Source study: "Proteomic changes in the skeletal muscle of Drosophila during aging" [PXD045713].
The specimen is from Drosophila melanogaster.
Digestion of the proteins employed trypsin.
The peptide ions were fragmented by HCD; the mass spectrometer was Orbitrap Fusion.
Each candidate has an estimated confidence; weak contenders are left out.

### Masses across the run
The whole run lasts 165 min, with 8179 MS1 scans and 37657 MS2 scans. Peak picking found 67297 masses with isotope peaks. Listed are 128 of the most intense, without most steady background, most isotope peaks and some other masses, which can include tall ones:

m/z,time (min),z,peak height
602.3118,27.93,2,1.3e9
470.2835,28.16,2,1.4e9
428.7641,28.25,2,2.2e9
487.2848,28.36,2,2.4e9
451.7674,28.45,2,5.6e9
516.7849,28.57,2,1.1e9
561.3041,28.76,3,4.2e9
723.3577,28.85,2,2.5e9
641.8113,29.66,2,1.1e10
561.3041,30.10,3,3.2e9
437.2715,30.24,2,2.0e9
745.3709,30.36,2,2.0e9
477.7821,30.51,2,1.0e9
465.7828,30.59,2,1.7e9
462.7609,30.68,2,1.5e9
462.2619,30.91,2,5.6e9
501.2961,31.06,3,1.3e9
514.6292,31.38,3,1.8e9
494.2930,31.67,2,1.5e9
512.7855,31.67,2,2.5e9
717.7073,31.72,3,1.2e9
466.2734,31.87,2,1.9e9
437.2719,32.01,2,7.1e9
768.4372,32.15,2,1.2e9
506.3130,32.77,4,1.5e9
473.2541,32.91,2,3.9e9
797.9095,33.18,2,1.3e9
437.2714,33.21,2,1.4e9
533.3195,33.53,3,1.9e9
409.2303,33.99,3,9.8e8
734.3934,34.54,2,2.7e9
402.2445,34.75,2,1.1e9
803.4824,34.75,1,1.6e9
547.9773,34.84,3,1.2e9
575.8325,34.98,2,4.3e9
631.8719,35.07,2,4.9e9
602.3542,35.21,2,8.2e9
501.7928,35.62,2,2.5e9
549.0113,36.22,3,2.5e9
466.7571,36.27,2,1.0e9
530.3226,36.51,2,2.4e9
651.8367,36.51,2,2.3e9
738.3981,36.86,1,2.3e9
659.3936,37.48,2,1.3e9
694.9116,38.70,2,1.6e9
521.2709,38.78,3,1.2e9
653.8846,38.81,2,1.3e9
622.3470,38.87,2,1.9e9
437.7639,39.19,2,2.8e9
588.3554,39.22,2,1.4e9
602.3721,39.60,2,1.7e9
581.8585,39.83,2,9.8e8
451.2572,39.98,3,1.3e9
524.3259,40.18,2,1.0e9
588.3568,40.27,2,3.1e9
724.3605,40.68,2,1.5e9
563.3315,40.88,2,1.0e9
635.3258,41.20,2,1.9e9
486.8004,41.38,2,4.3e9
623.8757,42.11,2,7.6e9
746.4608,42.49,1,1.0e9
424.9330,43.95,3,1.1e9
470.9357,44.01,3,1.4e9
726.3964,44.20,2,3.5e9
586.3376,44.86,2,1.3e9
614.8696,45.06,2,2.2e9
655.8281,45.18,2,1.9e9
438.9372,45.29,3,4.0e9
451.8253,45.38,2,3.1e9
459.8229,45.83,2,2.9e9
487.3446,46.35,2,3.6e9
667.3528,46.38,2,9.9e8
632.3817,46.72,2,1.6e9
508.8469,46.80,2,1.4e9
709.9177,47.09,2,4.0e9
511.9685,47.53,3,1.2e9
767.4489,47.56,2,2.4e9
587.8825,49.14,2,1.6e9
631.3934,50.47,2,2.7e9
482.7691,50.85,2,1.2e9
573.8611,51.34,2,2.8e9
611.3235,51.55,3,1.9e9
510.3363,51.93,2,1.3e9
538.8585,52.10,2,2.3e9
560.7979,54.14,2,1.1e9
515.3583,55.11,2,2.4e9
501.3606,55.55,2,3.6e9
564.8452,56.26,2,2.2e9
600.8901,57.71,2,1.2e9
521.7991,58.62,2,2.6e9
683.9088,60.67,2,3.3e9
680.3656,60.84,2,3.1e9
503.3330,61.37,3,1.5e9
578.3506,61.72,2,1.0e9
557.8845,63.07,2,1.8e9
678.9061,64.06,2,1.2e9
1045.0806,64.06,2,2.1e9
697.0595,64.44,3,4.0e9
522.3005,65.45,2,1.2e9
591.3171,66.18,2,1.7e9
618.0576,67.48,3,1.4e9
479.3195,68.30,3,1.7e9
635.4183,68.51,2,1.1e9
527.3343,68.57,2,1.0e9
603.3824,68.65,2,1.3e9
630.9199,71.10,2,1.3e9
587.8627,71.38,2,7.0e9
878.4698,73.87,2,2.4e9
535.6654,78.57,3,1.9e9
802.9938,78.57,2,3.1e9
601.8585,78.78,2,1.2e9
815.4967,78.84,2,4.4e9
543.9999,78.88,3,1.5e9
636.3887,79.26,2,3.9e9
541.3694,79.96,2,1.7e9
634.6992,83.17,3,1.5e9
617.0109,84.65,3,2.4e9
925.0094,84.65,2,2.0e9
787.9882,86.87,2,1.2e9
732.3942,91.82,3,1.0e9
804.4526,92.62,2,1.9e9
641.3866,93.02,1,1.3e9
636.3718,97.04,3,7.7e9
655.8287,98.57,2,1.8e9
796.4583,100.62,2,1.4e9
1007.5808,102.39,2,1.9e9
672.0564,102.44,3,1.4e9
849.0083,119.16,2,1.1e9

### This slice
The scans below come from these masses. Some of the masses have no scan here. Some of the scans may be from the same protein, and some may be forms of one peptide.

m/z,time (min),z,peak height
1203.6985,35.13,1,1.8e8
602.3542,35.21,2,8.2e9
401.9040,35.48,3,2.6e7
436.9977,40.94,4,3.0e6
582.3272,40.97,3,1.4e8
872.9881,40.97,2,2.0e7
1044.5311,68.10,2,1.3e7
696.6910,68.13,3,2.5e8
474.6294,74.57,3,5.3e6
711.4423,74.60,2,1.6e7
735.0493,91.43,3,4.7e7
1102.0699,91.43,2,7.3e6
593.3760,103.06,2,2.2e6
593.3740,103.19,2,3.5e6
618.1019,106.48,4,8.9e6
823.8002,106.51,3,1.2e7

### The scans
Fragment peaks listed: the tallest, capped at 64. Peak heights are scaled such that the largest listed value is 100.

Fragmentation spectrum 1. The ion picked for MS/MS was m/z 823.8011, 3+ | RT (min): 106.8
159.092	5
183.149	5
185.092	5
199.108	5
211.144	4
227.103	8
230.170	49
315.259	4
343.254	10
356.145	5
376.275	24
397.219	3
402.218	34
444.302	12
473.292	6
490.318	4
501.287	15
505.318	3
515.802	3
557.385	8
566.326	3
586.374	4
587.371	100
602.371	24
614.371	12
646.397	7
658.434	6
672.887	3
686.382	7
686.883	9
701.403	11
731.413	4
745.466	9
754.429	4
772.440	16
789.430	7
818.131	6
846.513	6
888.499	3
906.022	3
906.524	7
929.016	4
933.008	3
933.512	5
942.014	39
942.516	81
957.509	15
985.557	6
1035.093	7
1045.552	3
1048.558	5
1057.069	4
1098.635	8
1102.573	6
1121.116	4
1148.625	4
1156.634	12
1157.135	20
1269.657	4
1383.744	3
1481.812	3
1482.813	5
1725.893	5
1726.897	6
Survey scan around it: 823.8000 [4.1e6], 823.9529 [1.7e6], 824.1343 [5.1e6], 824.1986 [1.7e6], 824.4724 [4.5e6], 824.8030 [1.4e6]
Assignments:
376.275 y1
490.318 y2
587.371 y3
789.430 y5
888.499 y6
1098.635 y8
402.218 b2
501.287 b3
614.371 b4
701.403 b5
772.440 b6
1045.552 b8
1102.573 b9
686.382 b11^2+
942.014 b16^2+
754.429 b6-H2O
933.008 b16-H2O^2+
473.292 a3
586.374 a4
818.131 parent-NH3^3+
183.149 internal PL-CO
211.144 internal PL
159.092 imm. W
230.170 whole tag
686.883 b11^2+ isotope
933.512 b16-H2O^2+ isotope
942.516 b16^2+ isotope
Candidate sequences:
- [+229.1629]-GDVLSAWSGIRPLVSDPNK[+229.1629] 99%
From: Glycerol-3-phosphate dehydrogenase (Gpo1, Q7K569)

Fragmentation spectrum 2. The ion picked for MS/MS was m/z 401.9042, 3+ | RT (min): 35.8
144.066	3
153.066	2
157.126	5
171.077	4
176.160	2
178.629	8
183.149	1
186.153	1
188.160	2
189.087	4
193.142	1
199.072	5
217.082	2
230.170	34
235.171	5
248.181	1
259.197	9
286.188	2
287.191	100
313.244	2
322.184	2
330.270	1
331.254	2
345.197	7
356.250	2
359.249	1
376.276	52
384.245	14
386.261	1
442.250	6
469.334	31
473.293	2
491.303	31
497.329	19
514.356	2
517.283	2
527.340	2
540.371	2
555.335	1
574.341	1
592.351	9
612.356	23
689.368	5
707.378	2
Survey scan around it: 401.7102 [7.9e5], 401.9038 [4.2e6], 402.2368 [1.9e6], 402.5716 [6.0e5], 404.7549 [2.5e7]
Assignments:
376.276 y1
491.303 y2
592.351 y3
707.378 y4
287.191 b1
384.245 b2
497.329 b3
612.356 b4
359.249 y1-NH3
473.293 y2-H2O
574.341 y3-H2O
689.368 y4-H2O
259.197 a1
356.250 a2
469.334 a3
189.087 internal DT-CO
199.072 internal DT-H2O
217.082 internal DT
230.170 whole tag
Candidate sequences:
- [+229.1629]-GPIDTDK[+229.1629] 99%
From: ATP synthase subunit beta, mitochondrial (ATPsynbeta, Q05825)

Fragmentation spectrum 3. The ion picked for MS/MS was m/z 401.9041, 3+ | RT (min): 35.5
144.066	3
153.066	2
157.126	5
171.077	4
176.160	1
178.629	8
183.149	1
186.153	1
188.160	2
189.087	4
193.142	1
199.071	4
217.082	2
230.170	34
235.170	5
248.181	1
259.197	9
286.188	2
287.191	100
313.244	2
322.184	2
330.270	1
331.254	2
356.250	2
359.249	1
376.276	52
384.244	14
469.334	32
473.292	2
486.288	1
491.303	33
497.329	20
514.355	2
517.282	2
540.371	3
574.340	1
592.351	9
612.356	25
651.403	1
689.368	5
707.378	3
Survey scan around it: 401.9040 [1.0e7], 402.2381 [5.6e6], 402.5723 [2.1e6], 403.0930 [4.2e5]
The same precursor as scan 2 and at about the same time. The peaks in common include that scan's b1, b2, b3, b4, y1, y2, y3 and y4.
Assignments:
376.276 y1
491.303 y2
592.351 y3
707.378 y4
287.191 b1
384.244 b2
497.329 b3
612.356 b4
359.249 y1-NH3
473.292 y2-H2O
574.340 y3-H2O
689.368 y4-H2O
259.197 a1
356.250 a2
469.334 a3
189.087 internal DT-CO
199.071 internal DT-H2O
217.082 internal DT
230.170 whole tag
Candidate sequences:
- [+229.1629]-GPIDTDK[+229.1629] 99%
From: ATP synthase subunit beta, mitochondrial (ATPsynbeta, Q05825)

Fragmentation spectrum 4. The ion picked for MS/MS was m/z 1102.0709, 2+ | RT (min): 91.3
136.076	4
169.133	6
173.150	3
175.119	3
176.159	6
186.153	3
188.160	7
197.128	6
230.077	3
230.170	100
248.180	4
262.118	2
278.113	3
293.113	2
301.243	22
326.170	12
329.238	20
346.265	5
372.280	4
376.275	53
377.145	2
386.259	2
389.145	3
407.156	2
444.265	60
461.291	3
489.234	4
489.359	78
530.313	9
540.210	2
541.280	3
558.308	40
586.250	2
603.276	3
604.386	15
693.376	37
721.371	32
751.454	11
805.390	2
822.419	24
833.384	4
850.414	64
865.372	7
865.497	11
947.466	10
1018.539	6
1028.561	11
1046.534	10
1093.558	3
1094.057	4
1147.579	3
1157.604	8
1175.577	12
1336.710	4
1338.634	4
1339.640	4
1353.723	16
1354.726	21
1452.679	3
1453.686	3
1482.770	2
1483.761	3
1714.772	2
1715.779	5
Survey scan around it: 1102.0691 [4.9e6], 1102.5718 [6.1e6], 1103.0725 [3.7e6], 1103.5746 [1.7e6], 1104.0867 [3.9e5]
Assignments:
376.275 y1
489.359 y2
604.386 y3
751.454 y4
865.497 y5
1028.561 y6
1157.604 y7
1353.723 y9
1482.770 y10
329.238 b1
444.265 b2
558.308 b3
721.371 b4
850.414 b5
947.466 b6
1046.534 b7
1175.577 b8
1338.634 b9
1452.679 b10
1714.772 b12
541.280 b3-NH3
833.384 b5-NH3
301.243 a1
530.313 a3
693.376 a4
822.419 a5
1018.539 a7
1147.579 a8
1093.558 parent-NH3^2+
169.133 internal PV-CO
197.128 internal PV
230.077 internal DN
262.118 internal NF
278.113 internal NY
293.113 internal YE
326.170 internal EPV
377.145 internal NFD
389.145 internal NYE-H2O
407.156 internal NYE
489.234 internal YEPV
540.210 internal YNFD
603.276 internal PVEYN
136.076 imm. Y
230.170 whole tag
1094.057 parent-NH3^2+ isotope
1339.640 b9 isotope
1354.726 y9 isotope
1453.686 b10 isotope
1483.761 y10 isotope
Candidate sequences:
- [+229.1629]-VDNYEPVEYNFDIK[+229.1629] 99%
From: Neurexin-4 (Nrx-IV, Q94887)

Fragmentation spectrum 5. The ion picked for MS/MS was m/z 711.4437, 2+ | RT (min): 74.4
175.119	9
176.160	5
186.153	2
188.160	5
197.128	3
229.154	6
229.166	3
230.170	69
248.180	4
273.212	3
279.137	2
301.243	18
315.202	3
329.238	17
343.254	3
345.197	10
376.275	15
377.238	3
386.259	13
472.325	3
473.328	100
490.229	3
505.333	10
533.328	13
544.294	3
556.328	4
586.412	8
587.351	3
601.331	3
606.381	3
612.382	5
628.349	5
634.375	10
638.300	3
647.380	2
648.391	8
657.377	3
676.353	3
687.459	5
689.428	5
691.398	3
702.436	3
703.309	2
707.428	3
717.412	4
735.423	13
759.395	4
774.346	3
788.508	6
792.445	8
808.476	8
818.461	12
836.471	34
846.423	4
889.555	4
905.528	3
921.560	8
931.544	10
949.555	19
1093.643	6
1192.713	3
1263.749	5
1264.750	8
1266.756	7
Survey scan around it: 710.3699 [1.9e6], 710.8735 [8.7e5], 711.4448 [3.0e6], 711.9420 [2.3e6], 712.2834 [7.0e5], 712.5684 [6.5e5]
Assignments:
376.275 y1
473.328 y2
586.412 y3
687.459 y4
788.508 y5
889.555 y6
1093.643 y8
329.238 b1
386.259 b2
533.328 b3
634.375 b4
735.423 b5
836.471 b6
949.555 b7
717.412 b5-H2O
818.461 b6-H2O
931.544 b7-H2O
301.243 a1
505.333 a3
606.381 a4
707.428 a5
808.476 a6
921.560 a7
702.436 parent-H2O^2+
230.170 whole tag
Candidate sequences:
- [+229.1629]-VGFTTTIPK[+229.1629] 99%
From: Neurexin-4 (Nrx-IV, Q94887)

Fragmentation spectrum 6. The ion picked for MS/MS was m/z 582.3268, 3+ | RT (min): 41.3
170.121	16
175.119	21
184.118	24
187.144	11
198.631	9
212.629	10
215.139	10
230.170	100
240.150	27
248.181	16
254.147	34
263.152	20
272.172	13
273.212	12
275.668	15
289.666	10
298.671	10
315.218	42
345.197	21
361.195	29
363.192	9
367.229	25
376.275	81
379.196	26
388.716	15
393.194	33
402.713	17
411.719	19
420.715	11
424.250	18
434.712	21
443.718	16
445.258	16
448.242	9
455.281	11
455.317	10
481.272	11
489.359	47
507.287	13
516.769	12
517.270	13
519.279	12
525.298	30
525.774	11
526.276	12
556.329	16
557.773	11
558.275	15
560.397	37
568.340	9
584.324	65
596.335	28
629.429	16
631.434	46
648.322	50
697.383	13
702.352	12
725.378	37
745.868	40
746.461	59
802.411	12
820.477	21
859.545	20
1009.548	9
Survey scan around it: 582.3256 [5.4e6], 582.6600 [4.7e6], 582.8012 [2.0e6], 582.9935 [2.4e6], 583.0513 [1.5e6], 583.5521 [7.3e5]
Assignments:
376.275 y1
489.359 y2
560.397 y3
631.434 y4
746.461 y5
859.545 y6
448.242 b2
519.279 b3
648.322 b4
393.194 b5^2+
443.718 b6^2+
557.773 b8^2+
455.281 b3-CH4SO
584.324 b4-CH4SO
434.712 b6-H2O^2+
273.212 a1
230.170 whole tag
558.275 b8^2+ isotope
Candidate sequences:
- [+229.1629]-AM[+15.9949]AEHTIDAAIK[+229.1629] 99%
From: Glycerol-3-phosphate dehydrogenase (Gpo1, Q7K569)

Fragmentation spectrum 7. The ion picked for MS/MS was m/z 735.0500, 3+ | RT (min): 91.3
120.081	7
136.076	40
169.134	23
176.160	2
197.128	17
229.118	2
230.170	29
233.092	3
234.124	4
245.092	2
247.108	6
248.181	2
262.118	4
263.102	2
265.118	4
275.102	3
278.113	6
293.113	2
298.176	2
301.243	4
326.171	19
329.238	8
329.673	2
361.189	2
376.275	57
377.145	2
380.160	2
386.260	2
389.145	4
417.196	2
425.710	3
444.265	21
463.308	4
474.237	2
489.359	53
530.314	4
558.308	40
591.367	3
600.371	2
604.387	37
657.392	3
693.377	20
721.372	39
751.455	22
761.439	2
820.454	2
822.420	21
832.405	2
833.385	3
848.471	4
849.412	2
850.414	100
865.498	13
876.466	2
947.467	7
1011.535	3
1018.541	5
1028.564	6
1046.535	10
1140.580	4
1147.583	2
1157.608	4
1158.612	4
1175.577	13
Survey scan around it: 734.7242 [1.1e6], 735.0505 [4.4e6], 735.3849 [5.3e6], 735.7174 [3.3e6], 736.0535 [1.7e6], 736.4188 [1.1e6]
The same neutral mass as scan 4, in a different charge state and at about the same time. The peaks in common include scan 4's b8, y1, y2, y3, y4, y5, y6 and y7.
Assignments:
376.275 y1
489.359 y2
604.387 y3
751.455 y4
865.498 y5
1028.564 y6
1157.608 y7
329.238 b1
444.265 b2
558.308 b3
721.372 b4
850.414 b5
947.467 b6
1046.535 b7
1175.577 b8
848.471 y5-NH3
1011.535 y6-NH3
1140.580 y7-NH3
832.405 b5-H2O
833.385 b5-NH3
301.243 a1
530.314 a3
693.377 a4
822.420 a5
1018.541 a7
1147.583 a8
169.134 internal PV-CO
197.128 internal PV
229.118 internal VE
234.124 internal NF-CO
262.118 internal NF
263.102 internal FD
265.118 internal YE-CO
275.102 internal YE-H2O
278.113 internal NY
293.113 internal YE
326.171 internal EPV
377.145 internal NFD
120.081 imm. F
136.076 imm. Y
230.170 whole tag
1158.612 y7 isotope
Candidate sequences:
- [+229.1629]-VDNYEPVEYNFDIK[+229.1629] 99%
From: Neurexin-4 (Nrx-IV, Q94887)

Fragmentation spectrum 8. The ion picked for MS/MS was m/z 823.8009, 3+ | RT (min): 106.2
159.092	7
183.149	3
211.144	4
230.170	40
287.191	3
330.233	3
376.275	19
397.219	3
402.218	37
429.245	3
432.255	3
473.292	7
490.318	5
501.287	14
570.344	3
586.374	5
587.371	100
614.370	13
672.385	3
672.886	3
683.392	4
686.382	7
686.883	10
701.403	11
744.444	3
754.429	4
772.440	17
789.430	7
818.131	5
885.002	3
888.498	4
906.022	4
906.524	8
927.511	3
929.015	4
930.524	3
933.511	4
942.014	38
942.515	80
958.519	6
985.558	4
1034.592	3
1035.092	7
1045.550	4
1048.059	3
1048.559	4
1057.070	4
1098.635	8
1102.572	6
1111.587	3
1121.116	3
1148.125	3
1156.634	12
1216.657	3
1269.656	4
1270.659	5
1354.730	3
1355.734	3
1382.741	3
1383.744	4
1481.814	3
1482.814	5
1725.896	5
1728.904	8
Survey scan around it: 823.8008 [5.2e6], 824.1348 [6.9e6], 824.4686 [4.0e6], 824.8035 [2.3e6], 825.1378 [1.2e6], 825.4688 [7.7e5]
The same precursor as scan 1. Shared peaks include scan 1's b11^2+, b16^2+, y1, y2, y3, y5, y6 and y8.
Assignments:
376.275 y1
490.318 y2
587.371 y3
789.430 y5
888.498 y6
1098.635 y8
885.002 y14^2+
1034.592 y17^2+
287.191 b1
402.218 b2
501.287 b3
614.370 b4
701.403 b5
772.440 b6
958.519 b7
1045.550 b8
1102.572 b9
686.382 b11^2+
942.014 b16^2+
570.344 y3-NH3
683.392 b5-H2O
754.429 b6-H2O
1354.730 b11-NH3
473.292 a3
586.374 a4
744.444 a6
930.524 a7
818.131 parent-NH3^3+
183.149 internal PL-CO
211.144 internal PL
159.092 imm. W
230.170 whole tag
686.883 b11^2+ isotope
942.515 b16^2+ isotope
1035.092 y17^2+ isotope
1355.734 b11-NH3 isotope
Candidate sequences:
- [+229.1629]-GDVLSAWSGIRPLVSDPNK[+229.1629] 99%
From: Glycerol-3-phosphate dehydrogenase (Gpo1, Q7K569)

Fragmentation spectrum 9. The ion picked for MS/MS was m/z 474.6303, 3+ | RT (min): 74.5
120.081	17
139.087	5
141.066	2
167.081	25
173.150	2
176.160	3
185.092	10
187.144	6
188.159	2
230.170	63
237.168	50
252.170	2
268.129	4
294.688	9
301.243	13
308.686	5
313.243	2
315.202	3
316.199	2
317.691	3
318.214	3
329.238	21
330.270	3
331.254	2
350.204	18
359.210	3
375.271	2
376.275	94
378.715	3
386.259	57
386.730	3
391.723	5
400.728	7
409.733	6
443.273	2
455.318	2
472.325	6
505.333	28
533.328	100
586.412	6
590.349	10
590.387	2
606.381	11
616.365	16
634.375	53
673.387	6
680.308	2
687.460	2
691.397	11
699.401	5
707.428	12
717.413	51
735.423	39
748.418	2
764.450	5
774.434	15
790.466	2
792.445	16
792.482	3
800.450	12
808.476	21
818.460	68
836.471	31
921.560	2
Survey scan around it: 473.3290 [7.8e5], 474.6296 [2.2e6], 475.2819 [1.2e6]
Same neutral mass as scan 5, in a different charge state and at about the same time. Recurring here: scan 5's b2, b3, b4, b5, b6, y1, y3 and y4.
Assignments:
376.275 y1
237.168 y2^2+
586.412 y3
687.460 y4
329.238 b1
386.259 b2
533.328 b3
634.375 b4
735.423 b5
836.471 b6
455.318 y2-H2O
616.365 b4-H2O
717.413 b5-H2O
818.460 b6-H2O
301.243 a1
505.333 a3
606.381 a4
707.428 a5
808.476 a6
120.081 imm. F
230.170 whole tag
Candidate sequences:
- [+229.1629]-VGFTTTIPK[+229.1629] 99%
From: Neurexin-4 (Nrx-IV, Q94887)

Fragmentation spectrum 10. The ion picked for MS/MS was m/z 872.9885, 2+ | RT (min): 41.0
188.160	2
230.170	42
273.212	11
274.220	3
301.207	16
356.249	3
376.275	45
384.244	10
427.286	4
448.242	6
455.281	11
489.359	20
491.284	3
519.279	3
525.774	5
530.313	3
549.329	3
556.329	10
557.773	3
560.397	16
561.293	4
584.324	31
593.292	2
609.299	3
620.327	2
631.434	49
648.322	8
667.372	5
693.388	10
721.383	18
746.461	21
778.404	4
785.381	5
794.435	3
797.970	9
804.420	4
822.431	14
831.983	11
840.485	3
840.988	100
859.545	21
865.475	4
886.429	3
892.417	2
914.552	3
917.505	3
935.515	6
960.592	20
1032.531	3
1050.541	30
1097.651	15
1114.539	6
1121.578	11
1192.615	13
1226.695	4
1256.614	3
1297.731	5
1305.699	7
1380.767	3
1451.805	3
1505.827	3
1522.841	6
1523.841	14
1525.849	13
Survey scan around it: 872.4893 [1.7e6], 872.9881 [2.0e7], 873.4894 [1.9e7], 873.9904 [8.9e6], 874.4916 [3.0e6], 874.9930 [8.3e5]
Same neutral mass as scan 6, in a different charge state and at about the same time. The peaks in common include that scan's b4, b8^2+, y1, y2, y3, y4, y5 and y6.
Assignments:
376.275 y1
489.359 y2
560.397 y3
631.434 y4
746.461 y5
859.545 y6
960.592 y7
1097.651 y8
549.329 y8^2+
1226.695 y9
1297.731 y10
301.207 b1
448.242 b2
519.279 b3
648.322 b4
785.381 b5
886.429 b6
1114.539 b8
557.773 b8^2+
593.292 b9^2+
1256.614 b10
1380.767 y11-CH4SO
384.244 b2-CH4SO
455.281 b3-CH4SO
584.324 b4-CH4SO
721.383 b5-CH4SO
822.431 b6-CH4SO
935.515 b7-CH4SO
1050.541 b8-CH4SO
1121.578 b9-CH4SO
1192.615 b10-CH4SO
1305.699 b11-CH4SO
273.212 a1
491.284 a3
620.327 a4
840.988 parent-CH4SO^2+
230.170 whole tag
Candidate sequences:
- [+229.1629]-AM[+15.9949]AEHTIDAAIK[+229.1629] 99%
From: Glycerol-3-phosphate dehydrogenase (Gpo1, Q7K569)

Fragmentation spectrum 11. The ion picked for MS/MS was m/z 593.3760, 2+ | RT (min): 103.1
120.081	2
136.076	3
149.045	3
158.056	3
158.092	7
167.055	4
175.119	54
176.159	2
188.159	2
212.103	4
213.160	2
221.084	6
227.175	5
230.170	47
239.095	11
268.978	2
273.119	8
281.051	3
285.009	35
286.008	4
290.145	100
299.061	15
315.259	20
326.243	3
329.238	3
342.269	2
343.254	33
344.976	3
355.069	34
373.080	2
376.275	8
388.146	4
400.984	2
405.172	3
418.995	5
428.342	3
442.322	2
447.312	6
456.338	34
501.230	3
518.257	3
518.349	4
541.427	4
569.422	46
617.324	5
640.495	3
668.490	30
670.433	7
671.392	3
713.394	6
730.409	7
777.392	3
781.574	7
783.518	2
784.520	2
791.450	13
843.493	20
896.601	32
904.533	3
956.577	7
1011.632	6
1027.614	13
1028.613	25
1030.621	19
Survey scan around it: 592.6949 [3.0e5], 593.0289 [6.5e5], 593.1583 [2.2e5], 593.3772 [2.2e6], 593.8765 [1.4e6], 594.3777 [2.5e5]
Assignments:
175.119 y1
290.145 y2
405.172 y3
518.257 y4
617.324 y5
730.409 y6
843.493 y7
343.254 b1
456.338 b2
569.422 b3
668.490 b4
781.574 b5
896.601 b6
1011.632 b7
158.092 y1-NH3
273.119 y2-NH3
388.146 y3-NH3
501.230 y4-NH3
315.259 a1
428.342 a2
541.427 a3
640.495 a4
213.160 internal LV
227.175 internal LL
326.243 internal LLV
230.170 whole tag
Candidate sequences:
- [+229.1629]-ILLVLDDR 99%
From: RE25285p (DS01368.1, Q7KTB0)

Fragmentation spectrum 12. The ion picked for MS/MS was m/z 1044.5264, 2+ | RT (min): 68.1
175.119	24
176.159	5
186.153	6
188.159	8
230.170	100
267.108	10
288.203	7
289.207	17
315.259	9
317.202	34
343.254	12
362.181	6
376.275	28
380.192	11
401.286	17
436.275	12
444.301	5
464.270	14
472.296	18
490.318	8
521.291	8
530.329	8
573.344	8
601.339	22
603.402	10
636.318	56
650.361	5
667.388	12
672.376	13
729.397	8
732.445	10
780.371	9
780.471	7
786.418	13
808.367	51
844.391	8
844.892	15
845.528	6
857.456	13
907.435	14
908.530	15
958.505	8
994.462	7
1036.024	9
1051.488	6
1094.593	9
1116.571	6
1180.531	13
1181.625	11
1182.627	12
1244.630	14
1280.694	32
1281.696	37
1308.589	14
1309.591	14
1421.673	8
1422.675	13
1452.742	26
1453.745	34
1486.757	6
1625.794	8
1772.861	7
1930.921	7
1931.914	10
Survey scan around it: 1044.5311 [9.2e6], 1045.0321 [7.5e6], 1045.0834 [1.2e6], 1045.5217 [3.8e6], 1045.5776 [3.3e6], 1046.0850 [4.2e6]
Assignments:
175.119 y1
288.203 y2
401.286 y3
530.329 y4
667.388 y5
780.471 y6
908.530 y7
1094.593 y9
1181.625 y10
1280.694 y11
1452.742 y13
317.202 b1
464.270 b2
521.291 b3
636.318 b4
808.367 b6
907.435 b7
994.462 b8
1051.488 b9
1180.531 b10
1308.589 b11
1421.673 b12
844.391 b14^2+
650.361 y5-NH3
289.207 a1
436.275 a2
780.371 a6
1036.024 parent-NH3^2+
267.108 internal HE
362.181 internal LHE-H2O
380.192 internal LHE
230.170 whole tag
844.892 b14^2+ isotope
1182.627 y10 isotope
1281.696 y11 isotope
1309.591 b11 isotope
1422.675 b12 isotope
1453.745 y13 isotope
Candidate sequences:
- [+229.1629]-SFGDGDVSGEQLHEILR 90%
From: Glycerol-3-phosphate dehydrogenase (Gpo1, Q7K569)
Likely also present: [+229.1629]-LEEAGGATSAQIELNK[+229.1629], charge 2, m/z 1045.08; its peaks: y1 376.275, b2 472.296, y2 490.318, b3 601.339, y3 603.402, b4 672.376, b5 729.397, y4 732.445, b6 786.418, y5 845.528, b7 857.456, b8 958.505, b10 1116.571, b11 1244.630, b13 1486.757

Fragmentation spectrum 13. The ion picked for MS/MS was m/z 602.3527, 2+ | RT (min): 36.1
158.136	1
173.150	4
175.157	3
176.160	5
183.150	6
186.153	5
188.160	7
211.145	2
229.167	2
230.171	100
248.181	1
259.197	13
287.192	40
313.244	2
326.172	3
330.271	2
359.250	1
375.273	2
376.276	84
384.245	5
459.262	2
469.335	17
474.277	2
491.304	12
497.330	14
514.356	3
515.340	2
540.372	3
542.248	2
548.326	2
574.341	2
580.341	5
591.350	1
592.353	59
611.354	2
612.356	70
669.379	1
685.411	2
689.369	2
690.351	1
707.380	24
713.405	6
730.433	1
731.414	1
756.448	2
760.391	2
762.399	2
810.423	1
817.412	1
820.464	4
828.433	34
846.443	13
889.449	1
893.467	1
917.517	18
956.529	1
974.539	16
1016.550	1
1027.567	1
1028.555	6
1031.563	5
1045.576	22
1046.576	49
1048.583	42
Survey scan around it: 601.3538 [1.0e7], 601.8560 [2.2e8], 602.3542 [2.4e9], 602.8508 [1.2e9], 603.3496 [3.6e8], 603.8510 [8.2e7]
The same neutral mass as scan 2, in a different charge state and at about the same time. The peaks in common include that scan's b1, b2, b3, b4, y1, y2, y3 and y4.
Assignments:
376.276 y1
491.304 y2
592.353 y3
707.380 y4
820.464 y5
917.517 y6
459.262 y6^2+
287.192 b1
384.245 b2
497.330 b3
612.356 b4
713.405 b5
828.433 b6
359.250 y1-NH3
474.277 y2-NH3
574.341 y3-H2O
689.369 y4-H2O
690.351 y4-NH3
810.423 b6-H2O
259.197 a1
469.335 a3
685.411 a5
183.150 internal PI-CO
211.145 internal PI
326.172 internal PID
542.248 internal PIDTD
230.171 whole tag
Candidate sequences:
- [+229.1629]-GPIDTDK[+229.1629] 99%
From: ATP synthase subunit beta, mitochondrial (ATPsynbeta, Q05825)

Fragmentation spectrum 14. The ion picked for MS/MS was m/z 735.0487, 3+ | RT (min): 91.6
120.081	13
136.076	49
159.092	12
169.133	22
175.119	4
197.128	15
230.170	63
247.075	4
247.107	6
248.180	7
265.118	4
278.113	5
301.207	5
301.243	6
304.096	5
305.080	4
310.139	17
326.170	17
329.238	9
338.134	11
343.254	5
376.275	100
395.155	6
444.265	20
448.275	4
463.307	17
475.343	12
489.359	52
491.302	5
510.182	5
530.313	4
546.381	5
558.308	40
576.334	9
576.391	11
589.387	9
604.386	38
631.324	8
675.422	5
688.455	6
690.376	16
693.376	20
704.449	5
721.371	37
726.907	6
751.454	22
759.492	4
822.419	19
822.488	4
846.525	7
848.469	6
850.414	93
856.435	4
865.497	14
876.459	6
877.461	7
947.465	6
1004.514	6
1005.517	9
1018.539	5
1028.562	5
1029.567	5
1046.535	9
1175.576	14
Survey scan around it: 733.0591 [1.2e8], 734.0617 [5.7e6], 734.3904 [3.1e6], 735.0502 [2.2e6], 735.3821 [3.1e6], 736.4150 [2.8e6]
The same neutral mass as scan 4, in a different charge state and at about the same time. Shared peaks include scan 4's b7, b8, y1, y2, y3, y4, y5 and y6.
Assignments:
376.275 y1
489.359 y2
604.386 y3
751.454 y4
865.497 y5
1028.562 y6
329.238 b1
444.265 b2
558.308 b3
721.371 b4
850.414 b5
947.465 b6
1046.535 b7
1175.576 b8
848.469 y5-NH3
301.243 a1
530.313 a3
693.376 a4
822.419 a5
1018.539 a7
169.133 internal PV-CO
197.128 internal PV
278.113 internal NY
326.170 internal EPV
120.081 imm. F
136.076 imm. Y
230.170 whole tag
1029.567 y6 isotope
Candidate sequences:
- [+229.1629]-VDNYEPVEYNFDIK[+229.1629] 99%
From: Neurexin-4 (Nrx-IV, Q94887)

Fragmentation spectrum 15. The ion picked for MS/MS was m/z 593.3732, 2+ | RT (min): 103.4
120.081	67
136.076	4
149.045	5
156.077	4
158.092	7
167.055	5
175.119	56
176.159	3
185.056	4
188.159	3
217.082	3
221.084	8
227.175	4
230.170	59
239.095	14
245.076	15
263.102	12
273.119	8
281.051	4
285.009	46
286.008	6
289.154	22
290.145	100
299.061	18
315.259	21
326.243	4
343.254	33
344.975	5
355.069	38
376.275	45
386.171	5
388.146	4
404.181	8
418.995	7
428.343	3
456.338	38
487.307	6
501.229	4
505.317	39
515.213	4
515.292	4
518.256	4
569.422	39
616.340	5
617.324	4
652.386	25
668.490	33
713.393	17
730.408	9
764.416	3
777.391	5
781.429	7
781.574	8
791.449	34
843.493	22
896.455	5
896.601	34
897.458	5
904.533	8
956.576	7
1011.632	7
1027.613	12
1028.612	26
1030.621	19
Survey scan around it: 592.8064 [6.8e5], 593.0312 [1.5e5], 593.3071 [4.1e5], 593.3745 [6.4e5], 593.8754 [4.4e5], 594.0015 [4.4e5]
Same precursor as scan 11 and at about the same time. Shared peaks include scan 11's b6, b7, y1, y2, y4, y5, y6 and y7.
Assignments:
175.119 y1
290.145 y2
518.256 y4
617.324 y5
730.408 y6
843.493 y7
343.254 b1
456.338 b2
569.422 b3
668.490 b4
781.574 b5
896.601 b6
1011.632 b7
158.092 y1-NH3
273.119 y2-NH3
388.146 y3-NH3
501.229 y4-NH3
315.259 a1
428.343 a2
227.175 internal LL
326.243 internal LLV
230.170 whole tag
Candidate sequences:
- [+229.1629]-ILLVLDDR 99%
From: RE25285p (DS01368.1, Q7KTB0)

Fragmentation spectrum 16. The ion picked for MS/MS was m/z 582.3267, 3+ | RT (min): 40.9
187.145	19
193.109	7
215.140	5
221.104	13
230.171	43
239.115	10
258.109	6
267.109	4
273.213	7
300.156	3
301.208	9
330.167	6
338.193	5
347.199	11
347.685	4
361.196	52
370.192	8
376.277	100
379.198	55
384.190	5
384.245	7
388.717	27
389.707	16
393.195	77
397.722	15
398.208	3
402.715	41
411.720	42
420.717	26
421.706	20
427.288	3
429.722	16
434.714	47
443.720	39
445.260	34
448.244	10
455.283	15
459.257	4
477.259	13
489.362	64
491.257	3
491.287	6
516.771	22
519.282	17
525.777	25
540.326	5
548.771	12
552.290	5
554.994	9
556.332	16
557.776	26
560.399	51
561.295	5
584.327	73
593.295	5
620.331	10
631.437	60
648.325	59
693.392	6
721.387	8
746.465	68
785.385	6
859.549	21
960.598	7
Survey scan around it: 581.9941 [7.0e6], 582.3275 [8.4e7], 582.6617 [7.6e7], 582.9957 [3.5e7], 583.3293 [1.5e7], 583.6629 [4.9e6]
Same precursor as scan 6 and at about the same time. The peaks in common include that scan's b6^2+, b8^2+, y1, y2, y3, y4, y5 and y6.
Assignments:
376.277 y1
489.362 y2
560.399 y3
631.437 y4
746.465 y5
859.549 y6
960.598 y7
301.208 b1
448.244 b2
519.282 b3
648.325 b4
785.385 b5
393.195 b5^2+
443.720 b6^2+
557.776 b8^2+
593.295 b9^2+
540.326 y8-H2O^2+
384.245 b2-CH4SO
455.283 b3-CH4SO
584.327 b4-CH4SO
721.387 b5-CH4SO
384.190 b5-H2O^2+
434.714 b6-H2O^2+
491.257 b7-H2O^2+
548.771 b8-H2O^2+
273.213 a1
491.287 a3
620.331 a4
187.145 internal TI-CO
215.140 internal TI
221.104 internal HT-H2O
239.115 internal HT
258.109 internal DAA
267.109 internal EH
300.156 internal IDA
330.167 internal TID
230.171 whole tag
Candidate sequences:
- [+229.1629]-AM[+15.9949]AEHTIDAAIK[+229.1629] 99%
From: Glycerol-3-phosphate dehydrogenase (Gpo1, Q7K569)

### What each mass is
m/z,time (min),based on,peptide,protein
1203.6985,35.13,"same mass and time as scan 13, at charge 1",[+229.1629]-GPIDTDK[+229.1629],ATPsynbeta
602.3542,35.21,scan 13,[+229.1629]-GPIDTDK[+229.1629],ATPsynbeta
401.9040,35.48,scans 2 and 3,[+229.1629]-GPIDTDK[+229.1629],ATPsynbeta
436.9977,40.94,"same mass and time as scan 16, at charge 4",[+229.1629]-AM[+15.9949]AEHTIDAAIK[+229.1629],Gpo1
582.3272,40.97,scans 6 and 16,[+229.1629]-AM[+15.9949]AEHTIDAAIK[+229.1629],Gpo1
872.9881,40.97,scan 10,[+229.1629]-AM[+15.9949]AEHTIDAAIK[+229.1629],Gpo1
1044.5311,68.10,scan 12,[+229.1629]-SFGDGDVSGEQLHEILR,Gpo1
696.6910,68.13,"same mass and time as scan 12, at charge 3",[+229.1629]-SFGDGDVSGEQLHEILR,Gpo1
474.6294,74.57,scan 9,[+229.1629]-VGFTTTIPK[+229.1629],Nrx-IV
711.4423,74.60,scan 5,[+229.1629]-VGFTTTIPK[+229.1629],Nrx-IV
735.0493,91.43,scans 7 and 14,[+229.1629]-VDNYEPVEYNFDIK[+229.1629],Nrx-IV
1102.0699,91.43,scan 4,[+229.1629]-VDNYEPVEYNFDIK[+229.1629],Nrx-IV
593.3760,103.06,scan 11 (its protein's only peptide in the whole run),[+229.1629]-ILLVLDDR,RE25285p (Q7KTB0) (rests on one peptide)
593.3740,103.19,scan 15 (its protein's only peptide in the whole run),[+229.1629]-ILLVLDDR,RE25285p (Q7KTB0) (rests on one peptide)
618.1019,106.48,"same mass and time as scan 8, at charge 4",[+229.1629]-GDVLSAWSGIRPLVSDPNK[+229.1629],Gpo1
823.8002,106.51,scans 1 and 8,[+229.1629]-GDVLSAWSGIRPLVSDPNK[+229.1629],Gpo1

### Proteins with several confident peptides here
- Scans 1, 6, 8, 10, 12 and 16: 3 peptides of Glycerol-3-phosphate dehydrogenase (Gpo1, Q7K569). These scans cover residues 385-403, 435-446 and 648-664 of its 724 residues.
- Scans 4, 5, 7, 9 and 14: 2 peptides of Neurexin-4 (Nrx-IV, Q94887). These scans cover residues 1030-1038 and 1106-1119 of its 1284 residues.